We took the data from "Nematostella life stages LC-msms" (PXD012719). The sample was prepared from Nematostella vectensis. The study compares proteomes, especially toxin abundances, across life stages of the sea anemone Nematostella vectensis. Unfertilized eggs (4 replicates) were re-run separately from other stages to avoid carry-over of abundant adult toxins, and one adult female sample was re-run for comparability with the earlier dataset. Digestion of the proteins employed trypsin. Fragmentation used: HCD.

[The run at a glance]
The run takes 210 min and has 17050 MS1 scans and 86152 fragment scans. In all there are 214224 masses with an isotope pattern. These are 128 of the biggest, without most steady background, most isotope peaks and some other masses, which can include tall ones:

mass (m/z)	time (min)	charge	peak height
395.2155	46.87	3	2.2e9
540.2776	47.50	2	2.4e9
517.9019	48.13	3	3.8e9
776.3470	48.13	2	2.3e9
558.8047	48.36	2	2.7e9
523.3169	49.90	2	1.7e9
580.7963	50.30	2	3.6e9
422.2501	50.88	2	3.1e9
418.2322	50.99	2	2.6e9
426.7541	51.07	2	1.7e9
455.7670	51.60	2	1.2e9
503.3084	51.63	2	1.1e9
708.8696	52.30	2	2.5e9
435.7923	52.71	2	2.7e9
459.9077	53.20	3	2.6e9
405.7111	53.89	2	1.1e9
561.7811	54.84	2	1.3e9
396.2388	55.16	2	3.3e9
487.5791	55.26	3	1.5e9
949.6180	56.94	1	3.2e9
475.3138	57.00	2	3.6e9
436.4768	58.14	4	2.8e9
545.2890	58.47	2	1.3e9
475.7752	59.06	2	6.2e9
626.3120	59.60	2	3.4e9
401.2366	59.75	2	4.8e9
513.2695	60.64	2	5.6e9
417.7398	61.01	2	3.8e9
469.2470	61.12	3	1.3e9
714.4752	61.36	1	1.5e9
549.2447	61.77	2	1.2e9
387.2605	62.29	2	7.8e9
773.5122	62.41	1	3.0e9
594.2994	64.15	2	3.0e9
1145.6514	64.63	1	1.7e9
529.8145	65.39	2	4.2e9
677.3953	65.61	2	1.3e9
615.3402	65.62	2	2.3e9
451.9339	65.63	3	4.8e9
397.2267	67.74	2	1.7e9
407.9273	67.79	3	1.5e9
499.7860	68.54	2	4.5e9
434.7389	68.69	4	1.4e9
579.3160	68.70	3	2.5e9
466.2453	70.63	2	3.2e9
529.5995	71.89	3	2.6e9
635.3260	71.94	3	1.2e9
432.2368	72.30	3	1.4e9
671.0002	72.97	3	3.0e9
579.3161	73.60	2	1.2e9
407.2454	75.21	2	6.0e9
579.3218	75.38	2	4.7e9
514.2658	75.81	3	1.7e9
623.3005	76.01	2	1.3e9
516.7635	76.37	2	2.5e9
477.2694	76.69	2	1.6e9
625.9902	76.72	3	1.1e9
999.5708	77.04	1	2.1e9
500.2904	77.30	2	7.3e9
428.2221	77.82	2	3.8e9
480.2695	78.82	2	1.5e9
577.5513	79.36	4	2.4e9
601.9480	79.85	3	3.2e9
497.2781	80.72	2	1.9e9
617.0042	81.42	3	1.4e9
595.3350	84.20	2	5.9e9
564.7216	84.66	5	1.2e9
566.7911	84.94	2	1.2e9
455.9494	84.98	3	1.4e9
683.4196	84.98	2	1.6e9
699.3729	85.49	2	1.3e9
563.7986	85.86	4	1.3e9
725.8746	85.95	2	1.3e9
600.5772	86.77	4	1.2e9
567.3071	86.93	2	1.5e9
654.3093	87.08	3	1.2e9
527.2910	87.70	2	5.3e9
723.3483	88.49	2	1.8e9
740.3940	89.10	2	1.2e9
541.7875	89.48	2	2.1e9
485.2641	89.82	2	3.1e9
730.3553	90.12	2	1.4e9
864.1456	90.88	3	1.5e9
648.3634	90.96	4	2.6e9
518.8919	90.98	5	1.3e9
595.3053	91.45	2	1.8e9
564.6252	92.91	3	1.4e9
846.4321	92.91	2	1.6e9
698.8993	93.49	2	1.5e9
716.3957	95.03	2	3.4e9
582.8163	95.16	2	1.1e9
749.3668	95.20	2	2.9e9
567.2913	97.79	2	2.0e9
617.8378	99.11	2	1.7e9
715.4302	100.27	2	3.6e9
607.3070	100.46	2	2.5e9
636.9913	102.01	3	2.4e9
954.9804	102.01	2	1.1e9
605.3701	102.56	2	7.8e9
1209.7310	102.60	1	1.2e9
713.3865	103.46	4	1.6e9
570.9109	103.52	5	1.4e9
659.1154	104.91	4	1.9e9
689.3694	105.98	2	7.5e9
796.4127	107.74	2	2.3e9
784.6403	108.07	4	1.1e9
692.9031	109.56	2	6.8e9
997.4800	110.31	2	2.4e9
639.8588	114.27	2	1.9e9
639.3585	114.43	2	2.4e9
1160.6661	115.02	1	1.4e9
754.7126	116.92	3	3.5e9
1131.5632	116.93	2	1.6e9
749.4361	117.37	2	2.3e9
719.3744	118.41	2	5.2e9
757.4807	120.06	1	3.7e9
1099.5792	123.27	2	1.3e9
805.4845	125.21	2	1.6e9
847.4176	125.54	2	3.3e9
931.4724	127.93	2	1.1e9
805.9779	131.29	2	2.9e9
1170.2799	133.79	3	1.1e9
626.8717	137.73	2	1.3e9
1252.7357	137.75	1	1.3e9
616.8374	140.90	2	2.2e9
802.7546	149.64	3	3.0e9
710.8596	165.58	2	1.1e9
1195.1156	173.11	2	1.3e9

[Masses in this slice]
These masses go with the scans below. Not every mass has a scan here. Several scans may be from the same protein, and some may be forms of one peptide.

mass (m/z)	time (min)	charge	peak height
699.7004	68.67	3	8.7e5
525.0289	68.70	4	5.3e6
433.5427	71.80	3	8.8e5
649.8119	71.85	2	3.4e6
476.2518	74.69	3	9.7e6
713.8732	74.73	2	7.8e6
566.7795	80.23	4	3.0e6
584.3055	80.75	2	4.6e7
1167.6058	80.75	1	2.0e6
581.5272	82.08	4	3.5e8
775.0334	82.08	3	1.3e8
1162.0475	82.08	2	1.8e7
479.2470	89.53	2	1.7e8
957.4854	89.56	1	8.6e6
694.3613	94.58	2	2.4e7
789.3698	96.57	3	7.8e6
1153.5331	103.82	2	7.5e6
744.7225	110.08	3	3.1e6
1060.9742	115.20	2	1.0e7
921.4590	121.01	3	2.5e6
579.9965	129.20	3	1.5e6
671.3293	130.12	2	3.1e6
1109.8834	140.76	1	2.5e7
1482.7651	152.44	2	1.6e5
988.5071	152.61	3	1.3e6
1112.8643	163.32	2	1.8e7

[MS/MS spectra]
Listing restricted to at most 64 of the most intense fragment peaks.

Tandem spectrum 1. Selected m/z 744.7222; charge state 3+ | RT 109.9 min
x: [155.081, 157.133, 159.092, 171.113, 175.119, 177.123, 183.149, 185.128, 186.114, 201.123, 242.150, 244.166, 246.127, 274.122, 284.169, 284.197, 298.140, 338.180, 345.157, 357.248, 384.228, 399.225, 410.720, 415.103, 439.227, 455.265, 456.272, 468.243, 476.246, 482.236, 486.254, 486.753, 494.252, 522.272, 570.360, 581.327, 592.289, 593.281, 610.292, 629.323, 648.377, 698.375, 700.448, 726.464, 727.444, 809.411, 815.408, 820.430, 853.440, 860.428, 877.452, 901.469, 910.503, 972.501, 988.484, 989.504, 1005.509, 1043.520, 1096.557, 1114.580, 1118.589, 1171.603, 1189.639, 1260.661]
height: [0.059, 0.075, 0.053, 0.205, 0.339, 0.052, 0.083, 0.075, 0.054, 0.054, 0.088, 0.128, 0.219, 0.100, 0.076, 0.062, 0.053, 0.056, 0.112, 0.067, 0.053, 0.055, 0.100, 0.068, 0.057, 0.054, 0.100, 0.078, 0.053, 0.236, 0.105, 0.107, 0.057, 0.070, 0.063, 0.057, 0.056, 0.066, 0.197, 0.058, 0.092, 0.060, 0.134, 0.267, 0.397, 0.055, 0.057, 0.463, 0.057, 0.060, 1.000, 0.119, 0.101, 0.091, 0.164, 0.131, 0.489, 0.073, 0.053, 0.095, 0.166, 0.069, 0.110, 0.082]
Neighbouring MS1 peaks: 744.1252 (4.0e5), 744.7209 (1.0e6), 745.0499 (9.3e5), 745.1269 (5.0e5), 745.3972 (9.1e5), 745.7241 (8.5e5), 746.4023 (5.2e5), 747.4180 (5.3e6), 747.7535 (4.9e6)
What each peak is: no ion series assigned
Plausible peptides: unidentified

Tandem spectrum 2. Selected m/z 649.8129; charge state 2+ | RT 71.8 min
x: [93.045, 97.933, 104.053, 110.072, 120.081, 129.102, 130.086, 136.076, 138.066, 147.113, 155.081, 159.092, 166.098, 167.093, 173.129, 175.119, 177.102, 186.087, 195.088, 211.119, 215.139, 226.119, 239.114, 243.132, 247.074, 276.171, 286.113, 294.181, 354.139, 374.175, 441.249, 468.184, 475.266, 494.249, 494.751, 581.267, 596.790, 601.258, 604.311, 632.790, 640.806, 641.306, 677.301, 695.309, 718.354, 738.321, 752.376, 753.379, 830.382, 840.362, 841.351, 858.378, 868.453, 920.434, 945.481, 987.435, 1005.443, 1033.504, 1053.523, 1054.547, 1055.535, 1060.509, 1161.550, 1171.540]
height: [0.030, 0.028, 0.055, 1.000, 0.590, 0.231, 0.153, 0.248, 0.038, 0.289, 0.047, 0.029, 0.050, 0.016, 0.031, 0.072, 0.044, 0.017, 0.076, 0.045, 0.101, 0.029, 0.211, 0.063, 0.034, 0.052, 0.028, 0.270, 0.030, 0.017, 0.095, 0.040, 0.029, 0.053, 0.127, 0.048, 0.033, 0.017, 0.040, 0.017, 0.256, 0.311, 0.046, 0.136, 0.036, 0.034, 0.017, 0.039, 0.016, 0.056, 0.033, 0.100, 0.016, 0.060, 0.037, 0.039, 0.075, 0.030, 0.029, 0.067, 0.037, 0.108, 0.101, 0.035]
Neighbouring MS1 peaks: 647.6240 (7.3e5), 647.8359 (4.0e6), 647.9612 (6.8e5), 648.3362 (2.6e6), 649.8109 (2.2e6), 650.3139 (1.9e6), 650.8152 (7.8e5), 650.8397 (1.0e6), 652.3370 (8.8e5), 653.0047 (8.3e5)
What each peak is: y1 +K = 147.11; y2 +F = 294.18; y3 +F = 441.25; y4 +Y = 604.31; y5 +N = 718.35; y7 +NI = 945.48; y8 +D = 1060.51; y9 +T = 1161.55; b2 +HT = 239.11; b3 +D = 354.14; b4 +N = 468.18; b5 +I = 581.27; b6 +N = 695.31; b7 +Y = 858.38; b8 +F = 1005.44; y1-H2O = 129.10; y1-NH3 = 130.09; y2-H2O = 276.17; b6-H2O = 677.30; b7-H2O = 840.36; b7-NH3 = 841.35; b8-H2O = 987.44; a2 = 211.12; a7 = 830.38; prec-H2O(2+) = 640.81; H immonium = 110.07; F immonium = 120.08; Y immonium = 136.08; prec-H2O(2+) isotope = 641.31
Plausible peptides:
  HTDNINYFFK, probability 0.99

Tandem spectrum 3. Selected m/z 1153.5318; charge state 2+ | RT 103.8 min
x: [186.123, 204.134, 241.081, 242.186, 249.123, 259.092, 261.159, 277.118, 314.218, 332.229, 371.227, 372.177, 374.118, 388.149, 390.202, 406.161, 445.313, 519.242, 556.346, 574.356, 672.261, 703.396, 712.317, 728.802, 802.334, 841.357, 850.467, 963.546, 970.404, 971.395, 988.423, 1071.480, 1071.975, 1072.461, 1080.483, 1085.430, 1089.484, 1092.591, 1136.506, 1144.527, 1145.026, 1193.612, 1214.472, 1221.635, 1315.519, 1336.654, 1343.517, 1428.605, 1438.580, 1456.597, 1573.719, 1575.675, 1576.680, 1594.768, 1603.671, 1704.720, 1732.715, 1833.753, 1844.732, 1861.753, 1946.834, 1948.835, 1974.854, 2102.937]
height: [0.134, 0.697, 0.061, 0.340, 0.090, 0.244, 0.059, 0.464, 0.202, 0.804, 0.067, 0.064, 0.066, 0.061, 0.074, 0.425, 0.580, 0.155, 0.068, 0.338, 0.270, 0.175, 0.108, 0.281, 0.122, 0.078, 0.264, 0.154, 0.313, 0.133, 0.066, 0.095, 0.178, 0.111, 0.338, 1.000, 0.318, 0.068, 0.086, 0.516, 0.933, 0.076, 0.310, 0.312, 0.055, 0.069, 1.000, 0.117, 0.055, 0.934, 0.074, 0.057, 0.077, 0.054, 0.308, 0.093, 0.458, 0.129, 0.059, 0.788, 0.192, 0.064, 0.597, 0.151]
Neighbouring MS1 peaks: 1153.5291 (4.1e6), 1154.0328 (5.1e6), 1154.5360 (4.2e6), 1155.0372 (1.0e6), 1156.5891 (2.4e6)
What each peak is: y2 +GK = 204.13; y3 +K = 332.23; y4 +L = 445.31; y5 +E = 574.36; y6 +E = 703.40; y7 +F = 850.47; y8 +I = 963.55; y9 +E = 1092.59; y10 +E = 1221.64; y11 +D = 1336.65; b6 = 712.32; b7 +E = 841.36; b8 +E = 970.40; b9 +D = 1085.43; b10 +E = 1214.47; b11 +E = 1343.52; b11(2+) = 672.26; b12 +I = 1456.60; b12(2+) = 728.80; b13 +F = 1603.67; b13(2+) = 802.33; b14 +E = 1732.72; b15 +E = 1861.75; b16 +L = 1974.85; b17 +K = 2102.94; b18(2+) +G = 1080.48; y2-H2O = 186.12; y3-H2O = 314.22; y5-H2O = 556.35; b12-H2O = 1438.58; b15-NH3 = 1844.73; b18-H2O(2+) = 1071.48; b18-NH3(2+) = 1071.98; a11 = 1315.52; a12 = 1428.61; a13 = 1575.68; a14 = 1704.72; a15 = 1833.75; a16 = 1946.83; prec-H2O(2+) = 1144.53; prec-NH3(2+) = 1145.03; int(EE-H2O) = 241.08; int(LK) = 242.19; int(FE-CO) = 249.12; int(EE) = 259.09; int(IF) = 261.16; int(FE) = 277.12; int(ELK) = 371.23; int(EEI) = 372.18; int(EED) = 374.12; int(FEE-H2O) = 388.15; int(EIF) = 390.20; int(FEE) = 406.16; int(EEIF) = 519.24; a13 isotope = 1576.68
Plausible peptides:
  C[Pyro-carbamidomethyl]LANNREEDEEIFEELKGK, probability 0.70

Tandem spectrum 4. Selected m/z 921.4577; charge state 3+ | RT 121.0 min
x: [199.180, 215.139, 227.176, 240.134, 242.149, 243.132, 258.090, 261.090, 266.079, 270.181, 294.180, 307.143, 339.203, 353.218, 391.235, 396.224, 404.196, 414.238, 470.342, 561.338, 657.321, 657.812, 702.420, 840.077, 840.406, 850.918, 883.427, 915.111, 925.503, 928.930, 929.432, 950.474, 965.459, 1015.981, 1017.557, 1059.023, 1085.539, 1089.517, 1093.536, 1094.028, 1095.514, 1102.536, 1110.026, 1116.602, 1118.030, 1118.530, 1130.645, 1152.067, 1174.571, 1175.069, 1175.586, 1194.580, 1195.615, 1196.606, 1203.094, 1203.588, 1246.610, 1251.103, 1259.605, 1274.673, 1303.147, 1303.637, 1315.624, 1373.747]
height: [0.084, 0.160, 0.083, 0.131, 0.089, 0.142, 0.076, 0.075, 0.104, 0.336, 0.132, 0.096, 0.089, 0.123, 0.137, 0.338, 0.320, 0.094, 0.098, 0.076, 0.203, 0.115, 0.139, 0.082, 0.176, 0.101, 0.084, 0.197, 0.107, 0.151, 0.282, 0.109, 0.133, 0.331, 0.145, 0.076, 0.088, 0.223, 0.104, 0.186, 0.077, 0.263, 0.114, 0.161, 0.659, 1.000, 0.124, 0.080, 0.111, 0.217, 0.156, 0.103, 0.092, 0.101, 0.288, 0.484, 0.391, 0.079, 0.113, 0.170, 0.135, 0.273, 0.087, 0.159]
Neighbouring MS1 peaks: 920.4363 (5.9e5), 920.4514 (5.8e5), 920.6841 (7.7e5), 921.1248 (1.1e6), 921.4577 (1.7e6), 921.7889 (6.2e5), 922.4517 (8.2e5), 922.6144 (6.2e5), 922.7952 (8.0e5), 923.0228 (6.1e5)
What each peak is: y9(2+) = 657.32; y16(2+) = 1059.02; y17(2+) +S = 1102.54; y18(2+) +V = 1152.07; y20(2+) +NT = 1259.61; y20(3+) = 840.08; b2 +IE = 243.13; y17-H2O(2+) = 1093.54; y17-NH3(2+) = 1094.03; y20-NH3(2+) = 1251.10; y21-NH3(2+) = 1315.62; b20-H2O(2+) = 1203.09; b20-NH3(2+) = 1203.59; a2 = 215.14; prec-NH3(3+) = 915.11; y20(3+) isotope = 840.41
Plausible peptides:
  IENTVSYILGELDEREREEFYR isolated at M+2, probability 0.60

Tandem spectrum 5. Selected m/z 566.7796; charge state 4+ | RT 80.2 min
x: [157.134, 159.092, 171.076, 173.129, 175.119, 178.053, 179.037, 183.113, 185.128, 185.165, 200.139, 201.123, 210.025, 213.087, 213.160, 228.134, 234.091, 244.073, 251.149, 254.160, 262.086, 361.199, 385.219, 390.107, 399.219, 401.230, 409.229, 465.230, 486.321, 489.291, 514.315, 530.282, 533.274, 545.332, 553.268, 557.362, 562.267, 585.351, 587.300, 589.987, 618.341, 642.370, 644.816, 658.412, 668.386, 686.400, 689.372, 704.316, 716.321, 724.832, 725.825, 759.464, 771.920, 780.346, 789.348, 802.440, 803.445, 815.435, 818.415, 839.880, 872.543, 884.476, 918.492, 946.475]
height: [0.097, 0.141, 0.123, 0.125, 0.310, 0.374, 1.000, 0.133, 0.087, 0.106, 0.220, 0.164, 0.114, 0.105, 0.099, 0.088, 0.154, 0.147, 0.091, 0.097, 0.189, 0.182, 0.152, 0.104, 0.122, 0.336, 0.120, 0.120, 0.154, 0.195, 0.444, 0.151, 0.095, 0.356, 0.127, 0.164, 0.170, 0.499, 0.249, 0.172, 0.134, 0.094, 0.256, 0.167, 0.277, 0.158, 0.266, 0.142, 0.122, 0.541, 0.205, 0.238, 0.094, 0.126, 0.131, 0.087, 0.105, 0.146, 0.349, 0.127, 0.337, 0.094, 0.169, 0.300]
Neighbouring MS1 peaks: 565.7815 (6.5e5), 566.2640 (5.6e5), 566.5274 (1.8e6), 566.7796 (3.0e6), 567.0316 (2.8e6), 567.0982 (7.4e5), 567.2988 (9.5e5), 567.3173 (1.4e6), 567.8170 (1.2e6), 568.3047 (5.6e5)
What each peak is: y1 +R = 175.12; y2 +W = 361.20; y3 +K = 489.29; y4 +E = 618.34; y5 +A = 689.37; y6 +E = 818.42; y7 +Q = 946.48; y8(2+) +L = 530.28; y9(2+) +N = 587.30; y10(2+) +D = 644.82; y11(2+) +C[Carbamidomethyl] = 724.83; y12(2+) +E = 789.35; y13(2+) +T = 839.88; b2 +RP = 254.16; b3 +F = 401.23; b4 +L = 514.32; b5 +A = 585.35; b6 +T = 686.40; b7 +E = 815.44; y7-NH3(2+) = 465.23; y11-NH3(2+) = 716.32; y12-H2O(2+) = 780.35; b6-H2O = 668.39; b7-H2O(2+) = 399.22; a4 = 486.32; prec-NH3(4+) = 562.27; int(LA-CO) = 157.13; int(LA) = 185.13; int(NL-CO) = 200.14; int(NL) = 228.13; int(C[Carbamidomethyl]DN) = 390.11; W immonium = 159.09
Plausible peptides:
  RPFLATEC[Carbamidomethyl]DNLQEAEKWR isolated at M+1, probability 0.99

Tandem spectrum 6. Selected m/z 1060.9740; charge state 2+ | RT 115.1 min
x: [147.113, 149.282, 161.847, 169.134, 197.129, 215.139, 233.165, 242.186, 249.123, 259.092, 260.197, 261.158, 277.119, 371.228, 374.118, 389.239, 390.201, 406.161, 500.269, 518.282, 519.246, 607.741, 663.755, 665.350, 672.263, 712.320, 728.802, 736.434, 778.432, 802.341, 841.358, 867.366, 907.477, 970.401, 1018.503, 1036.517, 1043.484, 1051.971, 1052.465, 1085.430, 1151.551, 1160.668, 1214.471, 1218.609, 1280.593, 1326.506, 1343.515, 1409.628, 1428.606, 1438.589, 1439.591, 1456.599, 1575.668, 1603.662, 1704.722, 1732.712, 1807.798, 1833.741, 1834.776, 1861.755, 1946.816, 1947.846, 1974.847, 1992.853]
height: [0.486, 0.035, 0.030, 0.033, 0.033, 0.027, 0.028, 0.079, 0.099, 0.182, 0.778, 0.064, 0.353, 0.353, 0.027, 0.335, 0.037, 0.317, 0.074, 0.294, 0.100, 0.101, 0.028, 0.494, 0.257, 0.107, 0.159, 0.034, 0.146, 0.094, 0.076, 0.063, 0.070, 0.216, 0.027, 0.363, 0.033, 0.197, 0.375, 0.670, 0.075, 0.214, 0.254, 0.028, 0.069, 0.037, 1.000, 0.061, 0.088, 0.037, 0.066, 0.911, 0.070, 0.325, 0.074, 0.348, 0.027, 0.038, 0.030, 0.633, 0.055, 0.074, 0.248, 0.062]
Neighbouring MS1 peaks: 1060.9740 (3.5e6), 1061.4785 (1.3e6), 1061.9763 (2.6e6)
What each peak is: y1 +K = 147.11; y2 +L = 260.20; y3 +E = 389.24; y4 +E = 518.28; y5 +F = 665.35; y6 +I = 778.43; y7 +E = 907.48; y8 +E = 1036.52; y9 +D = 1151.55; y10 +E = 1280.59; y11 +E = 1409.63; b6 = 712.32; b7 +E = 841.36; b8 +E = 970.40; b9 +D = 1085.43; b10 +E = 1214.47; b10(2+) = 607.74; b11 +E = 1343.52; b11(2+) = 672.26; b12 +I = 1456.60; b12(2+) = 728.80; b13 +F = 1603.66; b13(2+) = 802.34; b14 +E = 1732.71; b15 +E = 1861.76; b16 +L = 1974.85; y2-H2O = 242.19; y3-H2O = 371.23; y4-H2O = 500.27; y8-H2O = 1018.50; b11-NH3(2+) = 663.76; b12-H2O = 1438.59; a12 = 1428.61; a13 = 1575.67; a14 = 1704.72; prec-H2O(2+) = 1051.97; prec-NH3(2+) = 1052.47; int(IF-CO) = 233.17; int(FE-CO) = 249.12; int(EE) = 259.09; int(IF) = 261.16; int(FE) = 277.12; int(EED) = 374.12; int(EIF) = 390.20; int(FEE) = 406.16; int(EEIF) = 519.25
Plausible peptides:
  C[Carbamidomethyl]LANN[Ammonia-loss]REEDEEIFEELK, probability 0.35
  C[Carbamidomethyl]LAN[Ammonia-loss]NREEDEEIFEELK, probability 0.35
The peaks do not settle the modification site.

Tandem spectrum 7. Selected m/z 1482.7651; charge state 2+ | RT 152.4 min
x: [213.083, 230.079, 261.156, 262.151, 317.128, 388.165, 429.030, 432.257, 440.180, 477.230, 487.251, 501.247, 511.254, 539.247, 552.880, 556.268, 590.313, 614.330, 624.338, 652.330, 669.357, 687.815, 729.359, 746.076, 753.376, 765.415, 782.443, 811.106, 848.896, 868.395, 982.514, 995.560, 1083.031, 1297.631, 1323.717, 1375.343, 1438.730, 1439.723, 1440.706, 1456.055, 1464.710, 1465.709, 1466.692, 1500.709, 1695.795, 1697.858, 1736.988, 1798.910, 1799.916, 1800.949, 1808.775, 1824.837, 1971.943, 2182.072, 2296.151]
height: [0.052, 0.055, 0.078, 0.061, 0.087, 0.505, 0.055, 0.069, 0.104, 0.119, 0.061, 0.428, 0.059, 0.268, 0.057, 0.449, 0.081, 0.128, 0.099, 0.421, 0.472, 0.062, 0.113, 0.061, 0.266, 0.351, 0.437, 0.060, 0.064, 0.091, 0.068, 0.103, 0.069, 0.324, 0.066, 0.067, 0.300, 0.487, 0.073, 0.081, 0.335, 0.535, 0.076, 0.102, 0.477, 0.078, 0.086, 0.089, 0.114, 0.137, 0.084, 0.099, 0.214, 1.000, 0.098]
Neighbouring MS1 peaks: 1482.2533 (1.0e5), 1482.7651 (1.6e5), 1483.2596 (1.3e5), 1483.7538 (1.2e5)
What each peak is: y2 +SR = 262.15; y4 +GL = 432.26; y12 = 1297.63; y16 = 1695.80; y17 +E = 1824.84; y18 +F = 1971.94; y20 +PI = 2182.07; b2 +DN = 230.08; b6 = 556.27; b7 +L = 669.36; b8 +L = 782.44; y20-NH3(2+) = 1083.03; b5-NH3 = 440.18; b6-NH3 = 539.25; b7-NH3 = 652.33; b8-NH3 = 765.42
Plausible peptides:
  DNVAGVLLPIFEPVSDGTNSYELTGLSR isolated at M+1, probability 0.90

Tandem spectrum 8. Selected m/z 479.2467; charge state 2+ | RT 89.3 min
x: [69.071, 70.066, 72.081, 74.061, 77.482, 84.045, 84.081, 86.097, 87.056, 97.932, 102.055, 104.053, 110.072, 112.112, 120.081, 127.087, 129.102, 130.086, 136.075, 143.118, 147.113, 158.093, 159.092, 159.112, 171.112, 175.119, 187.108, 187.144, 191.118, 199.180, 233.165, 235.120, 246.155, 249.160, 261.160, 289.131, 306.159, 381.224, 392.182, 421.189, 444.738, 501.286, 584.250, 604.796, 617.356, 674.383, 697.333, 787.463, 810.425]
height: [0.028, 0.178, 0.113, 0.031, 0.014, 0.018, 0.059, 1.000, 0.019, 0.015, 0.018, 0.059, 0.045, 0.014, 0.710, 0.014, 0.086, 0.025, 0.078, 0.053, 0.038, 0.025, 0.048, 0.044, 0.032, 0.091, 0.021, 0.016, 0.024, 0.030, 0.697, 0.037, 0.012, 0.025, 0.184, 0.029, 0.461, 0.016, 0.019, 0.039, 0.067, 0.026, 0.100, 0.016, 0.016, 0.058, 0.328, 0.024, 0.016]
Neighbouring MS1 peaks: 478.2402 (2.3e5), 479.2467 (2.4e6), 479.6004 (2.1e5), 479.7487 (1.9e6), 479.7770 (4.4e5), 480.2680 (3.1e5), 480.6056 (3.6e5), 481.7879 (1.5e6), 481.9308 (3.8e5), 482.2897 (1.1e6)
What each peak is: y1 +R = 175.12; y2 +M = 306.16; y3 +D = 421.19; y4 +Y = 584.25; y5 +L = 697.33; y6 +I = 810.43; b2 +FI = 261.16; y1-NH3 = 158.09; y2-NH3 = 289.13; a2 = 233.17; int(LYD) = 392.18; L/I immonium = 86.10; M immonium = 104.05; F immonium = 120.08; Y immonium = 136.08
Plausible peptides:
  FILYDMR, probability 0.99

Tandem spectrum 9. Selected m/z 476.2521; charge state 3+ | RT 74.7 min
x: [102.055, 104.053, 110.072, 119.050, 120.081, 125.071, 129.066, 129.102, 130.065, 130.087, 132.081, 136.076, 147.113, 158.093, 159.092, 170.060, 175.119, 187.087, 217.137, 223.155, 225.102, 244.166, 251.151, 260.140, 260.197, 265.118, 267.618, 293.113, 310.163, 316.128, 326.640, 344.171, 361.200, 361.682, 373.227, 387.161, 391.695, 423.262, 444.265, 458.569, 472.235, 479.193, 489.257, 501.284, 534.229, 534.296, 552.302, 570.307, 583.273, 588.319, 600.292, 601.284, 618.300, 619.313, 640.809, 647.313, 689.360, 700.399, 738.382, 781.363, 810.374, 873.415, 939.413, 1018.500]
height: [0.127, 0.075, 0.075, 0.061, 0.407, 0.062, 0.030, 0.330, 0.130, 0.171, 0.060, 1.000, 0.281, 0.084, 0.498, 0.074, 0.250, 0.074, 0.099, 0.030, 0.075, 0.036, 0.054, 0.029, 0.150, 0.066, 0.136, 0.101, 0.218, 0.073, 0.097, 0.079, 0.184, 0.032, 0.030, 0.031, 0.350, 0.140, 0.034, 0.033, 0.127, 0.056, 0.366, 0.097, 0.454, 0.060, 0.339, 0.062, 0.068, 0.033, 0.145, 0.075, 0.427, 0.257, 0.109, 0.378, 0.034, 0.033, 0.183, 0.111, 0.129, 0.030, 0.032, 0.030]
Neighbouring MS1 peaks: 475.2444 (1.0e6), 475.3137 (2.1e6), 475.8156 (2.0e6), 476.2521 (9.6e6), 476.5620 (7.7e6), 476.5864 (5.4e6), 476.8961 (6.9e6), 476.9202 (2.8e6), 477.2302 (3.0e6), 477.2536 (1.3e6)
What each peak is: y1 +K = 147.11; y2 +L = 260.20; y3 +Y = 423.26; y4 +E = 552.30; y5 +W = 738.38; b2 +KM = 260.14; b3 +L = 373.23; b4 +A = 444.27; b5 +G = 501.28; b6 +S = 588.32; b7 +T = 689.36; y1-H2O = 129.10; y1-NH3 = 130.09; y4-H2O = 534.30; b6-H2O = 570.31; int(WEY) = 479.19; E immonium = 102.06; M immonium = 104.05; Y immonium = 136.08; W immonium = 159.09
Plausible peptides:
  KMLAGSTWEYLK, probability 0.99
Probable co-eluting peptide: FDRDIYEQWR (3+, m/z 476.56): y1 = 175.12; y2 = 361.20; y3 = 489.26; b4 = 534.23; y4 = 618.30; b5 = 647.31; y5 = 781.36; b6 = 810.37

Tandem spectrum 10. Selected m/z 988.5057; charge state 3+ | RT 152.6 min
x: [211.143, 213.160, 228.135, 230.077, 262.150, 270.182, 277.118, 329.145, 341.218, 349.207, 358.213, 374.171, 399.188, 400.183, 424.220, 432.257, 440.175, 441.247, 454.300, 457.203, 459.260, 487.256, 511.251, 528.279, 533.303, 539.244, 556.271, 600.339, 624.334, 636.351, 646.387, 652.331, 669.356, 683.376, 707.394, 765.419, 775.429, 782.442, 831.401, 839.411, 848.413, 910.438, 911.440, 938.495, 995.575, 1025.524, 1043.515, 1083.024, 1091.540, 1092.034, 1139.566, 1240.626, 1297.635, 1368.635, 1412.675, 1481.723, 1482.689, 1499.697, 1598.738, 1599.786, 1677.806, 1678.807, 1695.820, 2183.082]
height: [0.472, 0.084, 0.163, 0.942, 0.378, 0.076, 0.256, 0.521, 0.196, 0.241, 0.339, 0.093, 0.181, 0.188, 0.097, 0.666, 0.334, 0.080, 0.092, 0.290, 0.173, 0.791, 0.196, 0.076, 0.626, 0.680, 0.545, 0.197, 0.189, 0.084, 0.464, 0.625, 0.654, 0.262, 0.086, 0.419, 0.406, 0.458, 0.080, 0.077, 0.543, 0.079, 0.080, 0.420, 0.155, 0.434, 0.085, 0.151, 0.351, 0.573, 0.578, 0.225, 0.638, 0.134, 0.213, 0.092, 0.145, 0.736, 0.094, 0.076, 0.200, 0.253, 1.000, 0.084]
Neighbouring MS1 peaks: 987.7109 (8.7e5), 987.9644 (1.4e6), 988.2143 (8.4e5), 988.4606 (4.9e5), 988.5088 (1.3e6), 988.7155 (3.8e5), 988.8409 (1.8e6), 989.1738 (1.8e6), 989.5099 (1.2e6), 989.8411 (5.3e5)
What each peak is: y2 +SR = 262.15; y4 +GL = 432.26; y5 +T = 533.30; y6 +L = 646.39; y7 +E = 775.43; y8 +Y = 938.50; y9 +S = 1025.52; y10 +N = 1139.57; y11 +T = 1240.63; y12 +G = 1297.64; y13 +D = 1412.68; y14 +S = 1499.70; y16 +PV = 1695.82; y16(2+) = 848.41; y20(2+) = 1091.54; b2 +DN = 230.08; b3 +V = 329.15; b4 +A = 400.18; b5 +G = 457.20; b6 +V = 556.27; b7 +L = 669.36; b8 +L = 782.44; y16-H2O = 1677.81; y16-NH3 = 1678.81; y16-H2O(2+) = 839.41; y20-NH3(2+) = 1083.02; b5-NH3 = 440.18; b6-NH3 = 539.24; b7-NH3 = 652.33; b8-NH3 = 765.42; a6 = 528.28; int(LP) = 211.14; int(VL) = 213.16; int(VAG) = 228.14; int(GVL) = 270.18; int(FE) = 277.12; int(AGVL) = 341.22; int(PIF) = 358.21; int(FEP) = 374.17; int(PVSD) = 399.19; int(PIFE) = 487.26; int(PIFEPV) = 683.38; y20(2+) isotope = 1092.03
Plausible peptides:
  DNVAGVLLPIFEPVSDGTNSYELTGLSR, probability 0.99

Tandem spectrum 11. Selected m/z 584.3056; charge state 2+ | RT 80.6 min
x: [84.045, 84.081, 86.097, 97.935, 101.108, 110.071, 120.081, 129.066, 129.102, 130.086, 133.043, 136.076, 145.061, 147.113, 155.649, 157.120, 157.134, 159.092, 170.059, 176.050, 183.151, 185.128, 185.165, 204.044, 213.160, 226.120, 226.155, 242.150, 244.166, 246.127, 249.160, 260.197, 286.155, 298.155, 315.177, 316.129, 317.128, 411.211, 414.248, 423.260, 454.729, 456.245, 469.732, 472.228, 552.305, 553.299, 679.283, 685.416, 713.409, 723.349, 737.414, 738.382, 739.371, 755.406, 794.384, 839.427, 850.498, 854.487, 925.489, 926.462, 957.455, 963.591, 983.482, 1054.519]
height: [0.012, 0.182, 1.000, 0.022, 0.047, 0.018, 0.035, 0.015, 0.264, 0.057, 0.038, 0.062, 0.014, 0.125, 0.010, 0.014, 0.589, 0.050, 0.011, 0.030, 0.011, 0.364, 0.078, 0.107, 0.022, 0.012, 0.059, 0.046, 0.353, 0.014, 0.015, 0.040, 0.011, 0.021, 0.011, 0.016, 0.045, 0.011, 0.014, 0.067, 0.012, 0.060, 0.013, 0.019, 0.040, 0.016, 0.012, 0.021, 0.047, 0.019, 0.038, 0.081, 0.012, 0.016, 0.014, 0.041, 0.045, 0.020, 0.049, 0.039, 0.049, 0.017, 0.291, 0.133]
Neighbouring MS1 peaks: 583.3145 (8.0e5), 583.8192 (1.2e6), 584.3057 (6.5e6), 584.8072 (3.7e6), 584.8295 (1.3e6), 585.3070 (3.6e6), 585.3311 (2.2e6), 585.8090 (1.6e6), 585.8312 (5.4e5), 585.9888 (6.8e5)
Relative to scan 9, the neutral mass is about 259.14 Da lighter. The peaks in common include that scan's y1, y2, y3, y4 and y5. Moved by the same mass: scan 9's b4 to 185.13 (b2 here), b5 to 242.15 (b3 here).
What each peak is: y1 +K = 147.11; y2 +L = 260.20; y3 +Y = 423.26; y4 +E = 552.31; y5 +W = 738.38; y6 +T = 839.43; y7 +S = 926.46; y8 +G = 983.48; y9 +A = 1054.52; b2 +LA = 185.13; b3 +G = 242.15; y1-H2O = 129.10; y1-NH3 = 130.09; y6-H2O(2+) = 411.21; y7-H2O(2+) = 454.73; a2 = 157.13; int(AG) = 129.07; int(GS) = 145.06; int(WE) = 316.13; E-H2O immonium = 84.05; K-NH3 immonium = 84.08; L/I immonium = 86.10; K immonium = 101.11; Y immonium = 136.08; W immonium = 159.09
Plausible peptides:
  LAGSTWEYLK, probability 0.99

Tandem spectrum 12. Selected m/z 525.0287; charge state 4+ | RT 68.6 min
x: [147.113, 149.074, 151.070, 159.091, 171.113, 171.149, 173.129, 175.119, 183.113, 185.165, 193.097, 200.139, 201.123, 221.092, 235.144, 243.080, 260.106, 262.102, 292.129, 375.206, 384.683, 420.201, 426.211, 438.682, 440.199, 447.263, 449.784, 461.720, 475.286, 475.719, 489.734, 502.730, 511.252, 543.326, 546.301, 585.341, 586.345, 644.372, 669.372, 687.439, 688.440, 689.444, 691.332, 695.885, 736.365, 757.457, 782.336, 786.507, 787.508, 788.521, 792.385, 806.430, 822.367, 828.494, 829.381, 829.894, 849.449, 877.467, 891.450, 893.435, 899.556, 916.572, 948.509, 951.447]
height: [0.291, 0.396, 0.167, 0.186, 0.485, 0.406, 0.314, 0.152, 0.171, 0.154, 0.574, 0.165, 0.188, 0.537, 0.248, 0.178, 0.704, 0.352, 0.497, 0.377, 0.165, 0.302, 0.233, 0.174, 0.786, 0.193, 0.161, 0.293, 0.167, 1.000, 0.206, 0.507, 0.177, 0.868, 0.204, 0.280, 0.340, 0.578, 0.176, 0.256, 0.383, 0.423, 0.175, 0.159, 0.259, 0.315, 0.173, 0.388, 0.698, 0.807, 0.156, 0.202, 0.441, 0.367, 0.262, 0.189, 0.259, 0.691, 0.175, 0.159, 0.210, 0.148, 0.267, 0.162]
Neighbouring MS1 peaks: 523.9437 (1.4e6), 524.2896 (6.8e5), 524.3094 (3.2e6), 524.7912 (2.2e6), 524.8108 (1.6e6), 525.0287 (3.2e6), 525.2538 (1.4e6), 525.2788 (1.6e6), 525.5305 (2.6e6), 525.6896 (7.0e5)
What each peak is: y1 +K = 147.11; y4 +TQA = 447.26; y7 +DME = 822.37; y13(2+) = 736.37; y16(2+) +KGE = 893.44; b13(2+) = 695.89; y2-H2O = 200.14; y2-NH3 = 201.12; a2 = 171.15
Plausible peptides:
  VVLKGENTAHLLDMETQAK, probability 0.90
Probable co-eluting peptide: GYALTPGLTR (2+, m/z 524.79): y1 = 175.12; b2 = 221.09; b3 = 292.13; y5 = 543.33; y6 = 644.37; y7 = 757.46; y8 = 828.49

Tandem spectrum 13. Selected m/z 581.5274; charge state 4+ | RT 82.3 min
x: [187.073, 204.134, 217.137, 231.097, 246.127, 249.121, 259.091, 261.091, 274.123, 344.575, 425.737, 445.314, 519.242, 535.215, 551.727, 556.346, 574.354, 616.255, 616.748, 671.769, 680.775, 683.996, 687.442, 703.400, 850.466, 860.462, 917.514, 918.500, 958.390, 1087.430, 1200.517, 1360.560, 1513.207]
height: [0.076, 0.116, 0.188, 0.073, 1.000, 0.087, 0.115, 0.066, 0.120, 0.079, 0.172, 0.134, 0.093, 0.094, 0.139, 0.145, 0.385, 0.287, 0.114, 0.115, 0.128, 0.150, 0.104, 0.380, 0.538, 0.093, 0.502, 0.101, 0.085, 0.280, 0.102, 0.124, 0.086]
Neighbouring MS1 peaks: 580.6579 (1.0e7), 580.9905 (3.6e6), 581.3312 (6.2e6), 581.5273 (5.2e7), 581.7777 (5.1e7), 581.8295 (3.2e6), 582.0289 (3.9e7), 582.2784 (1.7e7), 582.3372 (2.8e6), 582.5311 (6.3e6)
What each peak is: y2 +GK = 204.13; y4 +LK = 445.31; y5 +E = 574.35; y6 +E = 703.40; y7 +F = 850.47; y7(2+) = 425.74; y17(3+) = 684.00; b2 +C[Carbamidomethyl]L = 274.12; b9(2+) = 551.73; b10(2+) +E = 616.26; b11(2+) +E = 680.78; y5-H2O = 556.35; b11-H2O(2+) = 671.77; a2 = 246.13; int(EE-CO) = 231.10; int(EE) = 259.09; int(EEIF) = 519.24
Plausible peptides:
  C[Carbamidomethyl]LANNREEDEEIFEELKGK, probability 0.99

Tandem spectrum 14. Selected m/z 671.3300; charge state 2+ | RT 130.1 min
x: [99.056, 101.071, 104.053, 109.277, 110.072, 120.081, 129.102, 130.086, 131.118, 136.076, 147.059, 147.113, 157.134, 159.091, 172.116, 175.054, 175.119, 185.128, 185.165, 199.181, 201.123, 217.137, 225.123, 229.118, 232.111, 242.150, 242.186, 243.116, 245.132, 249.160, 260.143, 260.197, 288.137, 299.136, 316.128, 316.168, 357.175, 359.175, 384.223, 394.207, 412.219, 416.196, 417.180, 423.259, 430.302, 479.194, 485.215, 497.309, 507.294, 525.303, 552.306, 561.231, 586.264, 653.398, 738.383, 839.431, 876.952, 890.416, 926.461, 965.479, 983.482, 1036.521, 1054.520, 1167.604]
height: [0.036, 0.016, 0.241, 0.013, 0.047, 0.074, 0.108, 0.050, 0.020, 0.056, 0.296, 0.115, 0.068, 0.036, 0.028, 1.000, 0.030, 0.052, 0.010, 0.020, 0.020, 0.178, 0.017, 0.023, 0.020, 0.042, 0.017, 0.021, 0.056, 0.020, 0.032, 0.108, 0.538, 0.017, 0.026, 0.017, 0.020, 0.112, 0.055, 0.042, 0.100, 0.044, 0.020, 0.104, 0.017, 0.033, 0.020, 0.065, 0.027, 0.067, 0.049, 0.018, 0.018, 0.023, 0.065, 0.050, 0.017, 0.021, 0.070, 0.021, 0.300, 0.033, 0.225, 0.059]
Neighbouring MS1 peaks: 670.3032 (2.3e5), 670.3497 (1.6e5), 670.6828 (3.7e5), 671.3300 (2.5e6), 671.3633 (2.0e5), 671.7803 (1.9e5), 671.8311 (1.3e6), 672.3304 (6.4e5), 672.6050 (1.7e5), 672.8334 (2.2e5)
Relative to scan 9, the neutral mass is about 85.09 Da lighter. The peaks in common include that scan's y1, y2, y3, y4 and y5. Shifted by that mass: that scan's b2 to 175.05 (b1 here), b3 to 288.14 (b2 here), b4 to 359.18 (b3 here), b5 to 416.20 (b4 here).
What each peak is: y1 +K = 147.11; y2 +L = 260.20; y3 +Y = 423.26; y4 +E = 552.31; y5 +W = 738.38; y6 +T = 839.43; y7 +S = 926.46; y8 +G = 983.48; y9 +A = 1054.52; y10 +L = 1167.60; b1 +[Carbamyl]-M = 175.05; b2 +L = 288.14; b3 +A = 359.18; b4 +G = 416.20; y1-H2O = 129.10; y1-NH3 = 130.09; y2-H2O = 242.19; y8-H2O = 965.48; b5-H2O = 485.22; b6-H2O = 586.26; a1 = 147.06; a2 = 260.14; int(LA-CO) = 157.13; int(LA) = 185.13; int(LAG) = 242.15; int(WE) = 316.13; int(WEY) = 479.19; M immonium = 104.05; Y immonium = 136.08; W immonium = 159.09
Plausible peptides:
  [Carbamyl]-MLAGSTWEYLK, probability 0.90

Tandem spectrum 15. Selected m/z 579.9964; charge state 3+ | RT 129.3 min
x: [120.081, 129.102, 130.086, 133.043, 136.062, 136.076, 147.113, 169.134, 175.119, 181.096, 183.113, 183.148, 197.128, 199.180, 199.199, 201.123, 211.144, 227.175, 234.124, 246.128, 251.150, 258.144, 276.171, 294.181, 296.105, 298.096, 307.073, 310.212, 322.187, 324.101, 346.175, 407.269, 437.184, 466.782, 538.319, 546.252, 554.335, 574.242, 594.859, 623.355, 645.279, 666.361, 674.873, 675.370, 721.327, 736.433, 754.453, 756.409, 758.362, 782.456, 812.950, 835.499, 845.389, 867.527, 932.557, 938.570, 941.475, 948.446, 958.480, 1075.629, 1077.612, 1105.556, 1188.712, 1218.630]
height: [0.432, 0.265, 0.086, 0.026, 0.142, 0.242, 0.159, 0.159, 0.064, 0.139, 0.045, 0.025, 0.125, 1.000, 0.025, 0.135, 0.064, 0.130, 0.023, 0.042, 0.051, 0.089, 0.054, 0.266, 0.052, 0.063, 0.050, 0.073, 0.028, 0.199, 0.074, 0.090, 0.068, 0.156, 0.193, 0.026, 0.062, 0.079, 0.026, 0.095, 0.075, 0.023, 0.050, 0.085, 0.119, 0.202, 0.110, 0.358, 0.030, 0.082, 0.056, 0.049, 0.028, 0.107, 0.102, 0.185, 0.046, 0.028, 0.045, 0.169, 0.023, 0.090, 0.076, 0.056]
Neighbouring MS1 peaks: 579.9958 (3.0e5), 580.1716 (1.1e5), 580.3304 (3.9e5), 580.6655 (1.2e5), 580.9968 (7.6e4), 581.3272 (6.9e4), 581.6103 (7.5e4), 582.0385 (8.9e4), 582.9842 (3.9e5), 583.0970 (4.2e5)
What each peak is: y1 +K = 147.11; y2 +F = 294.18; y3 +L = 407.27; y4 +F = 554.34; y6 +SL = 754.45; y7 +L = 867.53; y8 +A = 938.57; y9 +H = 1075.63; y9(2+) = 538.32; y10 +I = 1188.71; y10(2+) = 594.86; y11(2+) +C[Carbamidomethyl] = 674.87; y12(2+) +Y = 756.41; y13(2+) +I = 812.95; b2 +LI = 227.18; b11(2+) = 666.36; y1-H2O = 129.10; y1-NH3 = 130.09; y2-H2O = 276.17; y6-H2O = 736.43; a2 = 199.18; int(LS-H2O) = 183.11; int(LS) = 201.12; int(IH) = 251.15; int(YC[Carbamidomethyl]-CO) = 296.11; int(IHA) = 322.19; int(YC[Carbamidomethyl]) = 324.10; int(IYC[Carbamidomethyl]) = 437.18; int(YC[Carbamidomethyl]IH) = 574.24; F immonium = 120.08; C(cam) immonium = 133.04; Y immonium = 136.08
Plausible peptides:
  LIYC[Carbamidomethyl]IHALSLFLFK, probability 0.99

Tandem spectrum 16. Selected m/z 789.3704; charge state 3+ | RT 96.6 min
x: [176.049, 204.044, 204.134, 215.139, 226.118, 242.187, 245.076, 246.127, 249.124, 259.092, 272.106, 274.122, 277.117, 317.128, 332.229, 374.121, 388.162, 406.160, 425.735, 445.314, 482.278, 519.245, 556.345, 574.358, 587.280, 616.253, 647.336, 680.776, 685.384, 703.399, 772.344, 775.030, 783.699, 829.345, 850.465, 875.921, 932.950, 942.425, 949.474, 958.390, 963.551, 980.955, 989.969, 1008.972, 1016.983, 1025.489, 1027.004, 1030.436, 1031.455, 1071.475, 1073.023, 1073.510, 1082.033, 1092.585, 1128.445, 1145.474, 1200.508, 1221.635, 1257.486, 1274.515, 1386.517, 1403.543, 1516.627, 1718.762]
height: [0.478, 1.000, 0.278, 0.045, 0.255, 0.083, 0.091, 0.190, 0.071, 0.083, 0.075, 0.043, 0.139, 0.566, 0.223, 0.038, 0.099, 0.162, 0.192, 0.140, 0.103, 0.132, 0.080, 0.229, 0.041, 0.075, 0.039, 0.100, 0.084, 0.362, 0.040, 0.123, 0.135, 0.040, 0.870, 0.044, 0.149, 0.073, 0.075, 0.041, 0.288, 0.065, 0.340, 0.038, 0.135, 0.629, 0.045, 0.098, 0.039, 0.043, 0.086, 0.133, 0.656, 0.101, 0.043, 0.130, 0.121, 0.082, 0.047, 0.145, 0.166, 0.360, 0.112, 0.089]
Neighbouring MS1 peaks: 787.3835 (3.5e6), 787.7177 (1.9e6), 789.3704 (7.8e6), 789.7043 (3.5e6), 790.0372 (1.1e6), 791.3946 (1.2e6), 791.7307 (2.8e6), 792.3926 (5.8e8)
Compared with scan 13, the neutral mass is about 43.01 Da heavier. Recurring here: that scan's y2, y4, y5, y6, y7 and y7(2+). Moved by the same mass: scan 13's b2 to 317.13.
What each peak is: y2 +GK = 204.13; y3 +K = 332.23; y4 +L = 445.31; y5 +E = 574.36; y6 +E = 703.40; y7 +F = 850.47; y7(2+) = 425.74; y8 +I = 963.55; y8(2+) = 482.28; y9 +E = 1092.59; y10 +E = 1221.64; y14(2+) = 875.92; y15(2+) +N = 932.95; y16(2+) +N = 989.97; y17(2+) +A = 1025.49; y18(2+) +L = 1082.03; b1 +[Carbamyl]-C[Carbamidomethyl] = 204.04; b2 +L = 317.13; b3 +A = 388.16; b5 +NN = 616.25; b6 +R = 772.34; b8 +EE = 1030.44; b9 +D = 1145.47; b10 +E = 1274.52; b11 +E = 1403.54; b12 +I = 1516.63; y5-H2O = 556.35; y6-H2O = 685.38; y16-H2O(2+) = 980.96; y17-NH3(2+) = 1016.98; y18-H2O(2+) = 1073.02; y18-NH3(2+) = 1073.51; b9-NH3 = 1128.45; b10-NH3 = 1257.49; b11-NH3 = 1386.52; a1 = 176.05; prec-NH3(3+) = 783.70; int(LK) = 242.19; int(ED) = 245.08; int(FE-CO) = 249.12; int(EE) = 259.09; int(FE) = 277.12; int(EED) = 374.12; int(FEE) = 406.16; int(EEIF) = 519.25
Plausible peptides:
  [Carbamyl]-C[Carbamidomethyl]LANNREEDEEIFEELKGK, probability 0.90

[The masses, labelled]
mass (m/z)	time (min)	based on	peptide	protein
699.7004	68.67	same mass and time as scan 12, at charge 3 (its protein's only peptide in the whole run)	VVLKGENTAHLLDMETQAK	peptidyl-tRNA hydrolase (A7SR90) (rests on one peptide)
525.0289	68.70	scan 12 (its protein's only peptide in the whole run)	VVLKGENTAHLLDMETQAK	peptidyl-tRNA hydrolase (A7SR90) (rests on one peptide)
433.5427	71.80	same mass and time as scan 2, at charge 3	HTDNINYFFK	Calponin-homology (CH) domain-containing protein (A7SXE6)
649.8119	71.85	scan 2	HTDNINYFFK	Calponin-homology (CH) domain-containing protein (A7SXE6)
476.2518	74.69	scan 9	KMLAGSTWEYLK	ADF-H domain-containing protein (A7RYS8)
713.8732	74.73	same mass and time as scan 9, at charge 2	KMLAGSTWEYLK	ADF-H domain-containing protein (A7RYS8)
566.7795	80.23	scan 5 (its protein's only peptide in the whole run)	RPFLATEC[Carbamidomethyl]DNLQEAEKWR isolated at M+1	Pre-mRNA-splicing factor ISY1 homolog (A7RT52) (rests on one peptide)
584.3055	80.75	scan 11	LAGSTWEYLK	ADF-H domain-containing protein (A7RYS8)
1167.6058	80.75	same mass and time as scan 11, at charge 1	LAGSTWEYLK	ADF-H domain-containing protein (A7RYS8)
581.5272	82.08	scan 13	C[Carbamidomethyl]LANNREEDEEIFEELKGK	ADF-H domain-containing protein (A7RYS8)
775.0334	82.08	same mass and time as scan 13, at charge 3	C[Carbamidomethyl]LANNREEDEEIFEELKGK	ADF-H domain-containing protein (A7RYS8)
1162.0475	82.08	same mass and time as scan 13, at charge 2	C[Carbamidomethyl]LANNREEDEEIFEELKGK	ADF-H domain-containing protein (A7RYS8)
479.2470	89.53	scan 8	FILYDMR	ADF-H domain-containing protein (A7RYS8)
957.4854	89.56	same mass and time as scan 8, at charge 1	FILYDMR	ADF-H domain-containing protein (A7RYS8)
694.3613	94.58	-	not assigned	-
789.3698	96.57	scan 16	[Carbamyl]-C[Carbamidomethyl]LANNREEDEEIFEELKGK	ADF-H domain-containing protein (A7RYS8)
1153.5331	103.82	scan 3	C[Pyro-carbamidomethyl]LANNREEDEEIFEELKGK (uncertain)	ADF-H domain-containing protein (A7RYS8), if the peptide is right
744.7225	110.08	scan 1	not assigned	-
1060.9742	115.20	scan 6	C[Carbamidomethyl]LANN[Ammonia-loss]REEDEEIFEELK (only a guess)	ADF-H domain-containing protein (A7RYS8), if the peptide is right
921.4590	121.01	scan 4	IENTVSYILGELDEREREEFYR isolated at M+2 (uncertain)	V-type proton ATPase subunit D (A7S4Z2), if the peptide is right
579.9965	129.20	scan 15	LIYC[Carbamidomethyl]IHALSLFLFK	Calponin-homology (CH) domain-containing protein (A7SXE6)
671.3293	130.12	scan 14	[Carbamyl]-MLAGSTWEYLK	ADF-H domain-containing protein (A7RYS8)
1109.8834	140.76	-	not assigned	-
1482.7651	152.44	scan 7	DNVAGVLLPIFEPVSDGTNSYELTGLSR isolated at M+1	V-type proton ATPase subunit D (A7S4Z2)
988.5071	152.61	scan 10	DNVAGVLLPIFEPVSDGTNSYELTGLSR	V-type proton ATPase subunit D (A7S4Z2)
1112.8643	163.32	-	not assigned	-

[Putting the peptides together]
- Scans 2 and 15: 2 peptides of Calponin-homology (CH) domain-containing protein (NEMVEDRAFT_v1g136666, A7SXE6). These scans cover residues 89-98 and 125-138 of its 376 residues.
- Scans 8, 9, 11, 13, 14 and 16: 5 peptides of ADF-H domain-containing protein (NEMVEDRAFT_v1g236760, A7RYS8). These scans cover residues 57-75, 83-89 and 116-127 of its 156 residues. Scans 3 and 6 may belong here too.